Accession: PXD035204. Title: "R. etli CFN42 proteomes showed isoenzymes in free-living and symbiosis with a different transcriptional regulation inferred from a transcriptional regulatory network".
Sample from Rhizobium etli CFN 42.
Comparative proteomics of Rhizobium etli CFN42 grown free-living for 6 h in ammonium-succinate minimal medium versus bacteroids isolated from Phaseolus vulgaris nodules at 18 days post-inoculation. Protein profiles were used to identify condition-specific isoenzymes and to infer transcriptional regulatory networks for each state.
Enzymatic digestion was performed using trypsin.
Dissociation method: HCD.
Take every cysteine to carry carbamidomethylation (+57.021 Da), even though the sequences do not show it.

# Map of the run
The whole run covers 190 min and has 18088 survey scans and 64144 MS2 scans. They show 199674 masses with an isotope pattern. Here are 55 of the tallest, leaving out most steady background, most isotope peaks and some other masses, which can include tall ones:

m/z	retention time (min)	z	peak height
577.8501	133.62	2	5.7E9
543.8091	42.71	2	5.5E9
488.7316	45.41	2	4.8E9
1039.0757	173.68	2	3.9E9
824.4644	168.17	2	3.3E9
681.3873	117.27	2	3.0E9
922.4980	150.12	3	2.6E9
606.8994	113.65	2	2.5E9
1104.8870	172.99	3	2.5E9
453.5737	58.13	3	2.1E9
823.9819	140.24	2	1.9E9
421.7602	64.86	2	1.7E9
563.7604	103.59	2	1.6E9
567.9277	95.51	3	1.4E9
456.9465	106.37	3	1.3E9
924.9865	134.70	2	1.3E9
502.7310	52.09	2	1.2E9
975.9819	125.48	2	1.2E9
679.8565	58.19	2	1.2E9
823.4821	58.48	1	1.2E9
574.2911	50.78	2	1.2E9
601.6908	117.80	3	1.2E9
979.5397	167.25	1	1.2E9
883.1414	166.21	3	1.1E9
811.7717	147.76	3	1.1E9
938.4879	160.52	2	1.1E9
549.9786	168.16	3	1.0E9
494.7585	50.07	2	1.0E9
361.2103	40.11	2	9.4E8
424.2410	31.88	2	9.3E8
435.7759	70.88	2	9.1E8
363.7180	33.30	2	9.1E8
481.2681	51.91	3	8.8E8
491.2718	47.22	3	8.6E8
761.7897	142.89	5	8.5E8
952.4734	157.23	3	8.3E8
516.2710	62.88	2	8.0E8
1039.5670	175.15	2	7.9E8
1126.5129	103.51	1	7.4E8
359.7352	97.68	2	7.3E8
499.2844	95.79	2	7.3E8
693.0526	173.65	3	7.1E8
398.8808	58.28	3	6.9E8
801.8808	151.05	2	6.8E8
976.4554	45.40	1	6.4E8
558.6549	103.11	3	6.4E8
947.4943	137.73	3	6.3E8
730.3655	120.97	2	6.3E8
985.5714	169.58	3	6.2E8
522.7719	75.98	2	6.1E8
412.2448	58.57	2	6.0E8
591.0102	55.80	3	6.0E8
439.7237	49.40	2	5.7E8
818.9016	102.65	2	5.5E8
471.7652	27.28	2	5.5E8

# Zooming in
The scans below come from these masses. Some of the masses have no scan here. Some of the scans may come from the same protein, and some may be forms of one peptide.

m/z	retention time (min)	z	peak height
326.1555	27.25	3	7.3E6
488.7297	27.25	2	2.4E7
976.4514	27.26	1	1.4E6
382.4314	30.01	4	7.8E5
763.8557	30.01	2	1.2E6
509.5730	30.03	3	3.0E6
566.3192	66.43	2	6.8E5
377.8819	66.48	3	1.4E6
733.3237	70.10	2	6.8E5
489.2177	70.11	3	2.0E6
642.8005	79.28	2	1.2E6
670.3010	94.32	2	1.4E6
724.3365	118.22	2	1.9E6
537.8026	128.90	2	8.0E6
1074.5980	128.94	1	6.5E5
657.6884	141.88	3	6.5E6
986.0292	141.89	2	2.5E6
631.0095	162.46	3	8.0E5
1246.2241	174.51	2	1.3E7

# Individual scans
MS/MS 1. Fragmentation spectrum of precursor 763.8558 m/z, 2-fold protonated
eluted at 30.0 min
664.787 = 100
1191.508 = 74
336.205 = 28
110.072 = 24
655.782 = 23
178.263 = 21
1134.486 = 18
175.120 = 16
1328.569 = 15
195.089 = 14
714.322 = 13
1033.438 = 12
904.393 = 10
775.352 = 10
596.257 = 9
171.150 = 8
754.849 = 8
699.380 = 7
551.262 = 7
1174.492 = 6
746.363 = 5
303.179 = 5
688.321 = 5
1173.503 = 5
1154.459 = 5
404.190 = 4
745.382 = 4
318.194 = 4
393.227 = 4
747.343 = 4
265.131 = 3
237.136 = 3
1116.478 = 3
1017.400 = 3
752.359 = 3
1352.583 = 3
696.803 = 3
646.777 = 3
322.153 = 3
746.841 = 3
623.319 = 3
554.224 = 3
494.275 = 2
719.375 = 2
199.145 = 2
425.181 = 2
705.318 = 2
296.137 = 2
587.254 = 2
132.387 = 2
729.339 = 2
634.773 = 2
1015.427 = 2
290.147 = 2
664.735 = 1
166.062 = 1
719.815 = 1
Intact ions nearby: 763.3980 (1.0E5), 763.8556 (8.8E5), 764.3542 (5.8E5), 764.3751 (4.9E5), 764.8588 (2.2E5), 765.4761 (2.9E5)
Peptide matches: {"VVHGTEESHFNDR": "secure"}
From: Aminopeptidase protein (RHE_CH01165, Q2KB16)
Assignments:
  175.120 y1
  290.147 y2
  404.190 y3
  551.262 y4
  688.321 y5
  775.352 y6
  904.393 y7
  1033.438 y8
  1134.486 y9
  1191.508 y10
  596.257 y10++
  1328.569 y11
  664.787 y11++
  714.322 y12++
  199.145 b2
  336.205 b3
  393.227 b4
  494.275 b5
  623.319 b6
  752.359 b7
  1352.583 b12
  1015.427 y8-H2O
  1116.478 y9-H2O
  1173.503 y10-H2O
  1174.492 y10-NH3
  587.254 y10-H2O++
  655.782 y11-H2O++
  705.318 y12-H2O++
  318.194 b3-H2O
  171.150 a2
  754.849 prec-H2O++
  195.089 int(HG)
  237.136 int(VH)
  296.137 int(HGT)
  425.181 int(HGTE)
  110.072 immonium H

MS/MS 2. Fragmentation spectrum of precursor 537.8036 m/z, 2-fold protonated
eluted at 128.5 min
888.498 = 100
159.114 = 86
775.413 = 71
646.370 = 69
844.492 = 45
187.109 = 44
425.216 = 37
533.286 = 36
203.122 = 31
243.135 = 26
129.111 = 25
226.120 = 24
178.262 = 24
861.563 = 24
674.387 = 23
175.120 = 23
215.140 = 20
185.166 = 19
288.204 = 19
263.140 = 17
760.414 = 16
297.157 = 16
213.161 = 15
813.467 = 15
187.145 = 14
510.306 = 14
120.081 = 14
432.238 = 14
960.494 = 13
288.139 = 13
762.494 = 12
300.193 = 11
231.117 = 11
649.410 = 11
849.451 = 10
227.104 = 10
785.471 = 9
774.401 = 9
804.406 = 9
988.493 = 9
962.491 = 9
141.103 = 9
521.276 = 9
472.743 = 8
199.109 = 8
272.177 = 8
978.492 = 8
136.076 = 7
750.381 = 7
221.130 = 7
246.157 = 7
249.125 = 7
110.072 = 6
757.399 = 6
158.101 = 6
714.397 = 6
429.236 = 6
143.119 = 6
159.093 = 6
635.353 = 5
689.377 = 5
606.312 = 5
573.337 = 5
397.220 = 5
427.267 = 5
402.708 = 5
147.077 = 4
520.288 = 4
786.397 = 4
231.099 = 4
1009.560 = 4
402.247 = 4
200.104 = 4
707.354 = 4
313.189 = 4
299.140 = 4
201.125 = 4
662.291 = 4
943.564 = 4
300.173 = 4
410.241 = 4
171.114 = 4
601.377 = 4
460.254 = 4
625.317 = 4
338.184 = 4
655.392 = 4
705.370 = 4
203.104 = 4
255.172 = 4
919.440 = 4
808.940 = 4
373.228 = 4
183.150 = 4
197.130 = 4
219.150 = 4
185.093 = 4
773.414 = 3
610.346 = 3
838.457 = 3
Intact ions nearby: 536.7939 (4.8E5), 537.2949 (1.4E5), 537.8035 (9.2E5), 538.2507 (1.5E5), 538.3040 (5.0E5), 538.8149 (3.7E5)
Peptide matches: {"MVGITLGDLR": "probable"}
From: Transcriptional regulator protein, AsnC/GntR family (RHE_PA00021, Q2K2B1)
Assignments:
  175.120 y1
  288.204 y2
  460.254 y4
  573.337 y5
  674.387 y6
  844.492 y8
  943.564 y9
  231.117 b2
  288.139 b3
  203.122 a2
Probable co-eluting peptide: SVLELTWAR (2+), giving b2 187.109, y2 246.157, b3 300.193, b4 429.236, y3 432.238, y4 533.286, y5 646.370, y6 775.413, y7 888.498

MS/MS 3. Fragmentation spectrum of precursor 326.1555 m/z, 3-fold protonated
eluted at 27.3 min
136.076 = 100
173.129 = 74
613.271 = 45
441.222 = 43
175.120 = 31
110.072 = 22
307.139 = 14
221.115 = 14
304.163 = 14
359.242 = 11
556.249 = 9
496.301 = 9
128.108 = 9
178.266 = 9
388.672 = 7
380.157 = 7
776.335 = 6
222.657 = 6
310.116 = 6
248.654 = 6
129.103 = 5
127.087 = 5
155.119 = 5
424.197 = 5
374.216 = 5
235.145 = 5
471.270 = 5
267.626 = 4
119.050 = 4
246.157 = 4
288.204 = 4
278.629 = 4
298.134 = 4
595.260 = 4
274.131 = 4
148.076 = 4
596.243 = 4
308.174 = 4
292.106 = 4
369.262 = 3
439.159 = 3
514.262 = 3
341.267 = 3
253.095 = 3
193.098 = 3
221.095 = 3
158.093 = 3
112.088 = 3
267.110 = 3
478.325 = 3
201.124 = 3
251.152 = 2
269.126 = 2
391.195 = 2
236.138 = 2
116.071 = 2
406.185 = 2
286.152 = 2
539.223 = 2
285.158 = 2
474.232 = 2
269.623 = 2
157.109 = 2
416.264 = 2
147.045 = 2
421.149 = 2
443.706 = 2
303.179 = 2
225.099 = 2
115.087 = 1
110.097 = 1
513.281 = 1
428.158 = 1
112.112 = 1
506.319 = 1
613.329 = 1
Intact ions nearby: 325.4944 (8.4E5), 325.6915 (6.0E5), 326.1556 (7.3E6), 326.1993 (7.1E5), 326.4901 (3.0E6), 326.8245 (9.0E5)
Peptide matches: {"TVYGDHER": "secure"}
From: Acetyl-coenzyme A synthetase (acsA, Q2K2T1)
Assignments:
  175.120 y1
  304.163 y2
  441.222 y3
  221.115 y3++
  556.249 y4
  278.629 y4++
  613.271 y5
  307.139 y5++
  776.335 y6
  388.672 y6++
  201.124 b2
  157.109 y1-H2O
  158.093 y1-NH3
  286.152 y2-H2O
  424.197 y3-NH3
  539.223 y4-NH3
  269.623 y4-H2O++
  595.260 y5-H2O
  596.243 y5-NH3
  298.134 y5-H2O++
  380.157 y6-NH3++
  173.129 a2
  193.098 int(YG-CO)
  221.095 int(YG)
  225.099 int(DH-CO)
  253.095 int(DH)
  267.110 int(HE)
  310.116 int(GDH)
  439.159 int(GDHE)
  110.072 immonium H
  112.088 immonium R-NH3
  136.076 immonium Y

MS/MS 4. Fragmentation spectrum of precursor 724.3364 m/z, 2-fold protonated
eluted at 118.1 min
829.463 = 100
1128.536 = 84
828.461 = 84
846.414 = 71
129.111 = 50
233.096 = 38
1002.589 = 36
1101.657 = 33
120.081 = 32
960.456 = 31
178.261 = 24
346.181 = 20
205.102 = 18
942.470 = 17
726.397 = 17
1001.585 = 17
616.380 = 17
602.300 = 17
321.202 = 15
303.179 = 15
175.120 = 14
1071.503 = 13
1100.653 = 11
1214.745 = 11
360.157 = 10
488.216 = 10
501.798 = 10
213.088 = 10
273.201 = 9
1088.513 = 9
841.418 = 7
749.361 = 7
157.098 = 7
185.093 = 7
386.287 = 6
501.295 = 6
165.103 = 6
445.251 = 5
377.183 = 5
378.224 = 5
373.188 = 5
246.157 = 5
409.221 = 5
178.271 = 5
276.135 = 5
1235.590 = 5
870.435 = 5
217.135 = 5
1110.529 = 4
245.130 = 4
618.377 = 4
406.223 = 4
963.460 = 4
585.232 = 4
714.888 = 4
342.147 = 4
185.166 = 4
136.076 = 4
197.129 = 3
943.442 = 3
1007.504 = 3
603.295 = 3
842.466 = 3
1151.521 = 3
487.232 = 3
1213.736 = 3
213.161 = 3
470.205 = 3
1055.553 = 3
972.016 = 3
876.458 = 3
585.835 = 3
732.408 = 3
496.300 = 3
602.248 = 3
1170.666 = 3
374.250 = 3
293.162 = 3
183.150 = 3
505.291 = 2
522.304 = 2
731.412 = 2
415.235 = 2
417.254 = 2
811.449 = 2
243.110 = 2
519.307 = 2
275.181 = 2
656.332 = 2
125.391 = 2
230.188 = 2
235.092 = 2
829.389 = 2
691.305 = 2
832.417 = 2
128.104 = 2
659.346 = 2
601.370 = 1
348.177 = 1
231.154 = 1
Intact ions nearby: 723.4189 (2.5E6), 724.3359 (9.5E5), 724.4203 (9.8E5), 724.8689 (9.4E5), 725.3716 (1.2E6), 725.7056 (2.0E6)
Peptide matches: {"DPFQNPFPSDGAR": "secure"}
From: Hypothetical conserved protein (RHE_PE00383, Q2K124)
Assignments:
  175.120 y1
  246.157 y2
  303.179 y3
  749.361 y7
  846.414 y8
  960.456 y9
  1088.513 y10
  1235.590 y11
  213.088 b2
  360.157 b3
  488.216 b4
  943.442 b8
  487.232 y5-H2O
  829.389 y8-NH3
  342.147 b3-H2O
  470.205 b4-H2O
  585.232 b5-NH3
  185.093 a2
  373.188 int(PFQ)
  120.081 immonium F

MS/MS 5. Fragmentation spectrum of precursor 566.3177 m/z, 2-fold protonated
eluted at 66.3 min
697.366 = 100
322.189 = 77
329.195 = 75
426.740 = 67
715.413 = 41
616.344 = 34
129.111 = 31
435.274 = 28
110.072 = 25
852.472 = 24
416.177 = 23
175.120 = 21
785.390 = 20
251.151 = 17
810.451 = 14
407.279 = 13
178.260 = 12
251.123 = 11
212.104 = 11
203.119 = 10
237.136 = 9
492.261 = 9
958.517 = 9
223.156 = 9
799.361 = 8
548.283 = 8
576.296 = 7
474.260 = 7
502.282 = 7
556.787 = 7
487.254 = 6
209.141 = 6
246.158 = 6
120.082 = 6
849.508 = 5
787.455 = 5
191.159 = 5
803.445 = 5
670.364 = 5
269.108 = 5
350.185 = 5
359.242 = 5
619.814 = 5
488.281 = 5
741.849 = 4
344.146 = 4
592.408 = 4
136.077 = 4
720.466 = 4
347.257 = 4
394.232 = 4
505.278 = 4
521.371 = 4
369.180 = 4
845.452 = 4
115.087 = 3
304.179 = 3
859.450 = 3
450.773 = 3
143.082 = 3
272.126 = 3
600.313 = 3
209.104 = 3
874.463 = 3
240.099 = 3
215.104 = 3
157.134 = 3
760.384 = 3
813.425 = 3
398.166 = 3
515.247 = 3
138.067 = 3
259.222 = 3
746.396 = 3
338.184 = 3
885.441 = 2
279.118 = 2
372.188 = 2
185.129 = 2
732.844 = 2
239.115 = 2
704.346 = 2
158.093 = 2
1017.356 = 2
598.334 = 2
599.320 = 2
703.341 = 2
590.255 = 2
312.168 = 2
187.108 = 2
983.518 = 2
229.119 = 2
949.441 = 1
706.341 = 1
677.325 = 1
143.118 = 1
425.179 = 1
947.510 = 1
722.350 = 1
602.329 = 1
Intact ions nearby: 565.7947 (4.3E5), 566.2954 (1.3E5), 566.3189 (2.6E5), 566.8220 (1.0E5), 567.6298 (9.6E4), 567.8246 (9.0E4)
Peptide matches: {"LAHLPGVDPGR": "probable"}
From: Aminopeptidase protein (RHE_CH01165, Q2KB16)
Assignments:
  175.120 y1
  329.195 y3
  600.313 y6
  697.366 y7
  810.451 y8
  947.510 y9
  474.260 y9++
  185.129 b2
  322.189 b3
  435.274 b4
  803.445 b8
  158.093 y1-NH3
  312.168 y3-NH3
  304.179 b3-H2O
  157.134 a2
  407.279 a4
  272.126 int(GVD)
  369.180 int(PGVD)
  110.072 immonium H

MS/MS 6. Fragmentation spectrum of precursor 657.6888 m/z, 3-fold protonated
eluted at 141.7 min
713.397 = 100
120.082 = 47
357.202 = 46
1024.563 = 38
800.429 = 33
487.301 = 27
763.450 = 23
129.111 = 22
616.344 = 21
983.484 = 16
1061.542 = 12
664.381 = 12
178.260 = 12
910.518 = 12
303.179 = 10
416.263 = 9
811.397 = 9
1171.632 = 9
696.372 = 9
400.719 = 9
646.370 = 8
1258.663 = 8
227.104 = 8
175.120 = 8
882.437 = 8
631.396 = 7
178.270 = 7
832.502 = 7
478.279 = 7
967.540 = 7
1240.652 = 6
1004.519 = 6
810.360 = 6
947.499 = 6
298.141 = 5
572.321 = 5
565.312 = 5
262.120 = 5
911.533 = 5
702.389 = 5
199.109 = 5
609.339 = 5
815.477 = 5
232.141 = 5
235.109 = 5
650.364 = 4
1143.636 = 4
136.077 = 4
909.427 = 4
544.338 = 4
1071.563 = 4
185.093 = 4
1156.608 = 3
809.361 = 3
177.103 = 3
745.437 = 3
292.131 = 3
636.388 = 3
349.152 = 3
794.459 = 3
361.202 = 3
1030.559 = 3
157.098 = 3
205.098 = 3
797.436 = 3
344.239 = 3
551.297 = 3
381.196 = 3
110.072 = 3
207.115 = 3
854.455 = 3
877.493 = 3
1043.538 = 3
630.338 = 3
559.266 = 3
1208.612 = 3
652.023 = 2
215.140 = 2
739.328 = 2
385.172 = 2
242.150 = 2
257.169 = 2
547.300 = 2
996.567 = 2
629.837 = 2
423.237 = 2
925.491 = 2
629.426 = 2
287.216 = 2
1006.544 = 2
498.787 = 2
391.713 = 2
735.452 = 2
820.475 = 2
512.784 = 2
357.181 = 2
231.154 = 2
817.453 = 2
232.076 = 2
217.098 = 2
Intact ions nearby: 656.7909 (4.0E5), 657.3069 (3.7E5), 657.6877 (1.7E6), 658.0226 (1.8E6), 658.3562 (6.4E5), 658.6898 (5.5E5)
Peptide matches: {"IGAVHSVVFGGFSPEALAGR": "secure"}
From: Acetyl-coenzyme A synthetase (acsA, Q2K2T1)
Assignments:
  175.120 y1
  232.141 y2
  303.179 y3
  416.263 y4
  487.301 y5
  616.344 y6
  713.397 y7
  357.202 y7++
  800.429 y8
  400.719 y8++
  947.499 y9
  1004.519 y10
  1061.542 y11
  1208.612 y12
  242.150 b3
  478.279 b5
  565.312 b6
  664.381 b7
  763.450 b8
  910.518 b9
  967.540 b10
  1024.563 b11
  512.784 b11++
  1171.632 b12
  1258.663 b13
  629.837 b13++
  696.372 y7-NH3
  391.713 y8-H2O++
  1043.538 y11-H2O
  547.300 b6-H2O
  646.370 b7-H2O
  745.437 b8-H2O
  1006.544 b11-H2O
  1240.652 b13-H2O
  636.388 a7
  735.452 a8
  996.567 a11
  1143.636 a12
  157.098 int(SP-CO)
  177.103 int(FG-CO)
  185.093 int(SP)
  199.109 int(PE-CO)
  205.098 int(FG)
  207.115 int(FS-CO)
  217.098 int(FS-H2O)
  227.104 int(PE)
  235.109 int(FS)
  262.120 int(FGG)
  292.131 int(GFS)
  298.141 int(PEA)
  349.152 int(GGFS)
  385.172 int(SPEA)
  423.237 int(VHSV)
  110.072 immonium H
  120.082 immonium F
  630.338 b13++ 13C

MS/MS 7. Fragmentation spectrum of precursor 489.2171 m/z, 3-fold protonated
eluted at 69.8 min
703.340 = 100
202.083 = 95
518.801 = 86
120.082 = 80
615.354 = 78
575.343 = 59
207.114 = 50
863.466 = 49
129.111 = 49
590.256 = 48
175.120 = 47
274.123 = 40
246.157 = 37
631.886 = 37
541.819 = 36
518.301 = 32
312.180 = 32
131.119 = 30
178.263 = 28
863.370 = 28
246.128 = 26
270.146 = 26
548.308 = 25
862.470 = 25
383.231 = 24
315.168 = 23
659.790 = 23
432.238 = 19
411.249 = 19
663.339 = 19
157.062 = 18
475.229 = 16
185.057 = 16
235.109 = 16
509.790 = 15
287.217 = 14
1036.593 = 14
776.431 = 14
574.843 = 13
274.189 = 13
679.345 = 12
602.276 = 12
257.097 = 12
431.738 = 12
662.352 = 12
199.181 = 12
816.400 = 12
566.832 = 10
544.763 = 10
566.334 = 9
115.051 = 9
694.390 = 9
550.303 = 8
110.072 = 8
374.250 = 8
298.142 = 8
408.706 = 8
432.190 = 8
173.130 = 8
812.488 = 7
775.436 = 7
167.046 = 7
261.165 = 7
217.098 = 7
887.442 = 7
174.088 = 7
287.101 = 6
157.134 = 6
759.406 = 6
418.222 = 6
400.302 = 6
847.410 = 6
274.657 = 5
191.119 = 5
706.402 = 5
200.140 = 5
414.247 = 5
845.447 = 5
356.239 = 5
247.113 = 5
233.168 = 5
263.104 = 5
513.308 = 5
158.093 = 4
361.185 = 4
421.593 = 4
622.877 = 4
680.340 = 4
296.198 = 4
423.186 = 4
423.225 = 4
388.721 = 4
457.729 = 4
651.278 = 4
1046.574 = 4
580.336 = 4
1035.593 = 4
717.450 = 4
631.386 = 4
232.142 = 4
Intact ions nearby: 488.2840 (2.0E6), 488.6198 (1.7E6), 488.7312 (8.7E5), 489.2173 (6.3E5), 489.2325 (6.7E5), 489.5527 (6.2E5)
Peptide matches: {"FDDSNAHEFEVR": "probable"}
From: Aminopeptidase protein (RHE_CH01165, Q2KB16)
Assignments:
  175.120 y1
  274.189 y2
  550.303 y4
  679.345 y5
  816.400 y6
  408.706 y6++
  887.442 y7
  544.763 y9++
  602.276 y10++
  659.790 y11++
  263.104 b2
  158.093 y1-NH3
  651.278 y11-NH3++
  235.109 a2
  110.072 immonium H
  120.082 immonium F

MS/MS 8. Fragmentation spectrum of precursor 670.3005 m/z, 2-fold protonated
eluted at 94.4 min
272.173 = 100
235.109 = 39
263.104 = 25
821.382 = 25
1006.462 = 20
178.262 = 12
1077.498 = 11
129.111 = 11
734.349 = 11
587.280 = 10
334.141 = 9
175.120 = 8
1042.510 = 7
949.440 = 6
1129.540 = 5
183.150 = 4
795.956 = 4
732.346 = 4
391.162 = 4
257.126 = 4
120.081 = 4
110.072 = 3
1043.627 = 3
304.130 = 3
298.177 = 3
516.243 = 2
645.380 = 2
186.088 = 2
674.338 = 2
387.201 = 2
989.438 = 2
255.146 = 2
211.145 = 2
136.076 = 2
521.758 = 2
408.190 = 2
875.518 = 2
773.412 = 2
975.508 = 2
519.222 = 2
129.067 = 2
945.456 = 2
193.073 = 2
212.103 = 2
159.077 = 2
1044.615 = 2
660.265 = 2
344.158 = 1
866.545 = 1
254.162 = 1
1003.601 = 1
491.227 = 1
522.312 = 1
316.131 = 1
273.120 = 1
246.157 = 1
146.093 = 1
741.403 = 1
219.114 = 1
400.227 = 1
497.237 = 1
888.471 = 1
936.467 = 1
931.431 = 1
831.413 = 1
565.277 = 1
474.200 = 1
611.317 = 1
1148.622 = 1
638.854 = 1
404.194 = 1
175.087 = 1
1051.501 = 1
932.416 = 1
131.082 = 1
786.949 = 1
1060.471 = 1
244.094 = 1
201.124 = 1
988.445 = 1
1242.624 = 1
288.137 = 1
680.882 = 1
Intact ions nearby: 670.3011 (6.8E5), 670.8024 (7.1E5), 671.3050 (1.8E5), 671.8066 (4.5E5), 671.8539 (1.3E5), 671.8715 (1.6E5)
Peptide matches: {"DFAGQSFAEDPR": "secure"}
From: Hypothetical conserved protein (RHE_PE00383, Q2K124)
Assignments:
  175.120 y1
  272.173 y2
  387.201 y3
  516.243 y4
  587.280 y5
  734.349 y6
  821.382 y7
  949.440 y8
  1006.462 y9
  1077.498 y10
  263.104 b2
  334.141 b3
  391.162 b4
  519.222 b5
  254.162 y2-H2O
  255.146 y2-NH3
  931.431 y8-H2O
  932.416 y8-NH3
  988.445 y9-H2O
  989.438 y9-NH3
  1060.471 y10-NH3
  316.131 b3-H2O
  235.109 a2
  491.227 a5
  129.067 int(AG)
  186.088 int(GQ)
  219.114 int(FA)
  257.126 int(AGQ)
  273.120 int(GQS)
  344.158 int(AGQS)
  404.194 int(FAGQ)
  120.081 immonium F

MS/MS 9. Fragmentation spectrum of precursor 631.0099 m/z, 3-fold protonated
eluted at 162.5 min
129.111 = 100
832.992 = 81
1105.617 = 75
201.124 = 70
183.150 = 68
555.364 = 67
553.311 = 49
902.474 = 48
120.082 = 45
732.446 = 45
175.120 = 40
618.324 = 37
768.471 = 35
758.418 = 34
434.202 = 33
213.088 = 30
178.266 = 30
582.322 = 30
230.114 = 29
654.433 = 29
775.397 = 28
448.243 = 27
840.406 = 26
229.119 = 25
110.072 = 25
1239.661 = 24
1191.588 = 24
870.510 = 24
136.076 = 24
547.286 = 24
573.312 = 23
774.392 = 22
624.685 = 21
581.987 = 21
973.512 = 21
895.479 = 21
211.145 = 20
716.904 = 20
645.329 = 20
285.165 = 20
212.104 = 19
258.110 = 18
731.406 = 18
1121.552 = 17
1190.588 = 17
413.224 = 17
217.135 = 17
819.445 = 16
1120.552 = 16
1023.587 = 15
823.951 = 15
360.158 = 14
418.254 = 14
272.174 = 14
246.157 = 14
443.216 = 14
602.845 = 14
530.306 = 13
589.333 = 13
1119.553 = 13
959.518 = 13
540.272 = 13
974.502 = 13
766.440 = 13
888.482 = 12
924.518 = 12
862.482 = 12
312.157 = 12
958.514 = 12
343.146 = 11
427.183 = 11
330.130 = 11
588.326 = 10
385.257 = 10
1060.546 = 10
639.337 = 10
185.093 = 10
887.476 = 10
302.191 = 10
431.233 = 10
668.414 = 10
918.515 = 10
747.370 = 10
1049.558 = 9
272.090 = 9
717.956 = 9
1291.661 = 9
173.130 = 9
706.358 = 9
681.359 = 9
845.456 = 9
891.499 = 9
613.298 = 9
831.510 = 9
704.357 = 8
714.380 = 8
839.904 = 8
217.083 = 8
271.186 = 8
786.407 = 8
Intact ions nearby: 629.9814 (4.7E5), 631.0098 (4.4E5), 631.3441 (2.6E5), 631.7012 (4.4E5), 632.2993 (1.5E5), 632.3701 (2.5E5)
Peptide matches: {"FPDVDLVPIHLDNLQR": "secure"}
From: Acyltransferase protein (RHE_PB00100, Q2K228)
Assignments:
  175.120 y1
  530.306 y4
  645.329 y5
  758.418 y6
  895.479 y7
  448.243 y7++
  1105.617 y9
  553.311 y9++
  602.845 y10++
  716.904 y12++
  766.440 y13++
  823.951 y14++
  581.987 y15+++
  360.158 b3
  786.407 b7
  681.359 b12++
  217.135 a2
  312.157 int(PDV)
  330.130 int(DVD)
  427.183 int(PDVD)
  443.216 int(DVDL)
  540.272 int(PDVDL)
  639.337 int(PDVDLV)
  110.072 immonium H
  120.082 immonium F
  582.322 y15+++ 13C

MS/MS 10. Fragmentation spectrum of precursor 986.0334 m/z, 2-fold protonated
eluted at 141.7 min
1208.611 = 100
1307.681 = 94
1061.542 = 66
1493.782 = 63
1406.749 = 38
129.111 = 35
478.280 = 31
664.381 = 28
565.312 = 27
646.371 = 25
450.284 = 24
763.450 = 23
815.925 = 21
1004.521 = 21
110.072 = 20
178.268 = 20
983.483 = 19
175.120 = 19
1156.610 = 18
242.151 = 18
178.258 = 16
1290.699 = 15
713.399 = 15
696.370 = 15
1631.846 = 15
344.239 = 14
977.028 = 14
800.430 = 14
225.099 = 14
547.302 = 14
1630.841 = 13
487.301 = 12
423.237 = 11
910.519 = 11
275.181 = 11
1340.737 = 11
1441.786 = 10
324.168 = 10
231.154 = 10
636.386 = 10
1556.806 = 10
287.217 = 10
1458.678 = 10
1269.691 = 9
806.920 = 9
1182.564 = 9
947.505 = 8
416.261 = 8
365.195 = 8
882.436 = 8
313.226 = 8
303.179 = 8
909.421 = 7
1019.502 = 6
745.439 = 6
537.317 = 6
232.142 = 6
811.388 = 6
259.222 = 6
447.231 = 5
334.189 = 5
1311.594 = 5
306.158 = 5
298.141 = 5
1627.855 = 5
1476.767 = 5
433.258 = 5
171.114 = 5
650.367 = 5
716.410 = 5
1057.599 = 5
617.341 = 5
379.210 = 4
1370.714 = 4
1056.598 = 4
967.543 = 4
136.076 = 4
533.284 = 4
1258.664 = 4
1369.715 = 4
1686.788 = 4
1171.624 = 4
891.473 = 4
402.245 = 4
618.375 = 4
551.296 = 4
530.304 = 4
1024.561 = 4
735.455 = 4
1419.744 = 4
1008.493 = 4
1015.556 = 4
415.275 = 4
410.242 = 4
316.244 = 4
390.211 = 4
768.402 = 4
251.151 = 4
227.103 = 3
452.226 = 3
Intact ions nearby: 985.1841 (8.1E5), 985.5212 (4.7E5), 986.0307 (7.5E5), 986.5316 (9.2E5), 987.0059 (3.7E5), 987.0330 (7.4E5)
The same neutral mass as scan 6, at another charge and at about the same time. Recurring here: scan 6's y4, y5, y7, y8, y9, y10, y11 and y12.
Peptide matches: {"IGAVHSVVFGGFSPEALAGR": "secure"}
From: Acetyl-coenzyme A synthetase (acsA, Q2K2T1)
Assignments:
  175.120 y1
  232.142 y2
  303.179 y3
  416.261 y4
  487.301 y5
  713.399 y7
  800.430 y8
  947.505 y9
  1004.521 y10
  1061.542 y11
  1208.611 y12
  1307.681 y13
  1406.749 y14
  1493.782 y15
  1630.841 y16
  815.925 y16++
  171.114 b2
  242.151 b3
  478.280 b5
  565.312 b6
  664.381 b7
  763.450 b8
  910.519 b9
  967.543 b10
  1024.561 b11
  1171.624 b12
  1258.664 b13
  696.370 y7-NH3
  1476.767 y15-NH3
  806.920 y16-H2O++
  547.302 b6-H2O
  646.371 b7-H2O
  745.439 b8-H2O
  450.284 a5
  537.317 a6
  636.386 a7
  735.455 a8
  977.028 prec-H2O++
  225.099 int(HS)
  227.103 int(PE)
  298.141 int(PEA)
  306.158 int(VHS-H2O)
  324.168 int(VHS)
  365.195 int(GAVH)
  423.237 int(VHSV)
  110.072 immonium H
  1631.846 y16 13C

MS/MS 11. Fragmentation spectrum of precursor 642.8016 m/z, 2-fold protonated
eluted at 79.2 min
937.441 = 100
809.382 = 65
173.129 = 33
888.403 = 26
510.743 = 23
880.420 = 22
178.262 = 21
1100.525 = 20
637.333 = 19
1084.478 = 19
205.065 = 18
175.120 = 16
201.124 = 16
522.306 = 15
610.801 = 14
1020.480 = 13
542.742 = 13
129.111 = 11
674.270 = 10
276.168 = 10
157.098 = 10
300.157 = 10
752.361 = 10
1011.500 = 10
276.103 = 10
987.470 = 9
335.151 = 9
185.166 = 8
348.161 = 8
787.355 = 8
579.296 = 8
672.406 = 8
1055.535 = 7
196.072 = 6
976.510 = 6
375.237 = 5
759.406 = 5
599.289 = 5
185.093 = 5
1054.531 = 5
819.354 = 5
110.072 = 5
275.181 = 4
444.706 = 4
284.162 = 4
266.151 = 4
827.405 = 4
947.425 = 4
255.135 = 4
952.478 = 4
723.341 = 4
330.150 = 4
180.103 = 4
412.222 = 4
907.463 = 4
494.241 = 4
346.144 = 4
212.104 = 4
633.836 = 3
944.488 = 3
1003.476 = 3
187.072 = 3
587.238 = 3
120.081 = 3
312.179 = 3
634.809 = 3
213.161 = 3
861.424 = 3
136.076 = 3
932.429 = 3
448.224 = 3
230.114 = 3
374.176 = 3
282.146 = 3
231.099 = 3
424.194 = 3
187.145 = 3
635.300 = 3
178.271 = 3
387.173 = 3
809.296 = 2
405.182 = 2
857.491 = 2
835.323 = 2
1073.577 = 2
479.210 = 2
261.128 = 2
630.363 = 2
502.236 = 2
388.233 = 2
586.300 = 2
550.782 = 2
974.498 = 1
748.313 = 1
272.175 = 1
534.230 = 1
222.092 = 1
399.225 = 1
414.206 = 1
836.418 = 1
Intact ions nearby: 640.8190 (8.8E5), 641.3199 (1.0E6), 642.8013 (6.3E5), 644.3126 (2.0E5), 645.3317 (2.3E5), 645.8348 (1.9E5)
Peptide matches: {"SLM(ox)GAGDDFVTR": "secure"}
From: Acetyl-coenzyme A synthetase (acsA, Q2K2T1)
Assignments:
  175.120 y1
  276.168 y2
  375.237 y3
  522.306 y4
  637.333 y5
  752.361 y6
  809.382 y7
  880.420 y8
  937.441 y9
  1084.478 y10
  542.742 y10++
  599.289 y11++
  201.124 b2
  348.161 b3
  405.182 b4
  1020.480 y10-CH4SO
  510.743 y10-CH4SO++
  534.230 y10-NH3++
  284.162 b3-CH4SO
  330.150 b3-H2O
  387.173 b4-H2O
  412.222 b5-CH4SO
  173.129 a2
  610.801 prec-CH4SO++
  205.065 int(M(ox)G)
  261.128 int(LM(ox))
  276.103 int(M(ox)GA)
  120.081 immonium F

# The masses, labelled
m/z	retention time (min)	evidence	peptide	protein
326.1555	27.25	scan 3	TVYGDHER	acsA
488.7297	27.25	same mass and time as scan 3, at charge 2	TVYGDHER	acsA
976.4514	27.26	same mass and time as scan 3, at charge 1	TVYGDHER	acsA
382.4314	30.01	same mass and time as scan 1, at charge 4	VVHGTEESHFNDR	Aminopeptidase protein (Q2KB16)
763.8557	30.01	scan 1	VVHGTEESHFNDR	Aminopeptidase protein (Q2KB16)
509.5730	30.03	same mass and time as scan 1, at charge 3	VVHGTEESHFNDR	Aminopeptidase protein (Q2KB16)
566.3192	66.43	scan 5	LAHLPGVDPGR	Aminopeptidase protein (Q2KB16)
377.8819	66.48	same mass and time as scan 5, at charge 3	LAHLPGVDPGR	Aminopeptidase protein (Q2KB16)
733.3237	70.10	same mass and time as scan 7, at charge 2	FDDSNAHEFEVR	Aminopeptidase protein (Q2KB16)
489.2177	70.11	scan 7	FDDSNAHEFEVR	Aminopeptidase protein (Q2KB16)
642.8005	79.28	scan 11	SLM(ox)GAGDDFVTR	acsA
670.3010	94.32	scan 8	DFAGQSFAEDPR	Hypothetical conserved protein (Q2K124)
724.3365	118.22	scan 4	DPFQNPFPSDGAR	Hypothetical conserved protein (Q2K124)
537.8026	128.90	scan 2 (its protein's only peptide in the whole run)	MVGITLGDLR	Transcriptional regulator protein, AsnC/GntR family (Q2K2B1) (rests on one peptide)
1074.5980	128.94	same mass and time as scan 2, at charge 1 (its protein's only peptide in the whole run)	MVGITLGDLR	Transcriptional regulator protein, AsnC/GntR family (Q2K2B1) (rests on one peptide)
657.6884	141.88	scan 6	IGAVHSVVFGGFSPEALAGR	acsA
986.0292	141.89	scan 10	IGAVHSVVFGGFSPEALAGR	acsA
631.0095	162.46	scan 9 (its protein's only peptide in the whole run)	FPDVDLVPIHLDNLQR	Acyltransferase protein (Q2K228) (rests on one peptide)
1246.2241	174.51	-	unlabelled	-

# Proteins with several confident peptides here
- Scans 1, 5 and 7: 3 peptides of Aminopeptidase protein (RHE_CH01165, Q2KB16). These scans cover residues 167-177, 225-236 and 251-263 of its 307 residues.
- Scans 3, 6, 10 and 11: 3 peptides of Acetyl-coenzyme A synthetase (acsA, Q2K2T1). These scans cover residues 153-172, 363-374 and 476-483 of its 651 residues.
- Scans 4 and 8: 2 peptides of Hypothetical conserved protein (RHE_PE00383, Q2K124). These scans cover residues 3-15 and 81-92 of its 160 residues.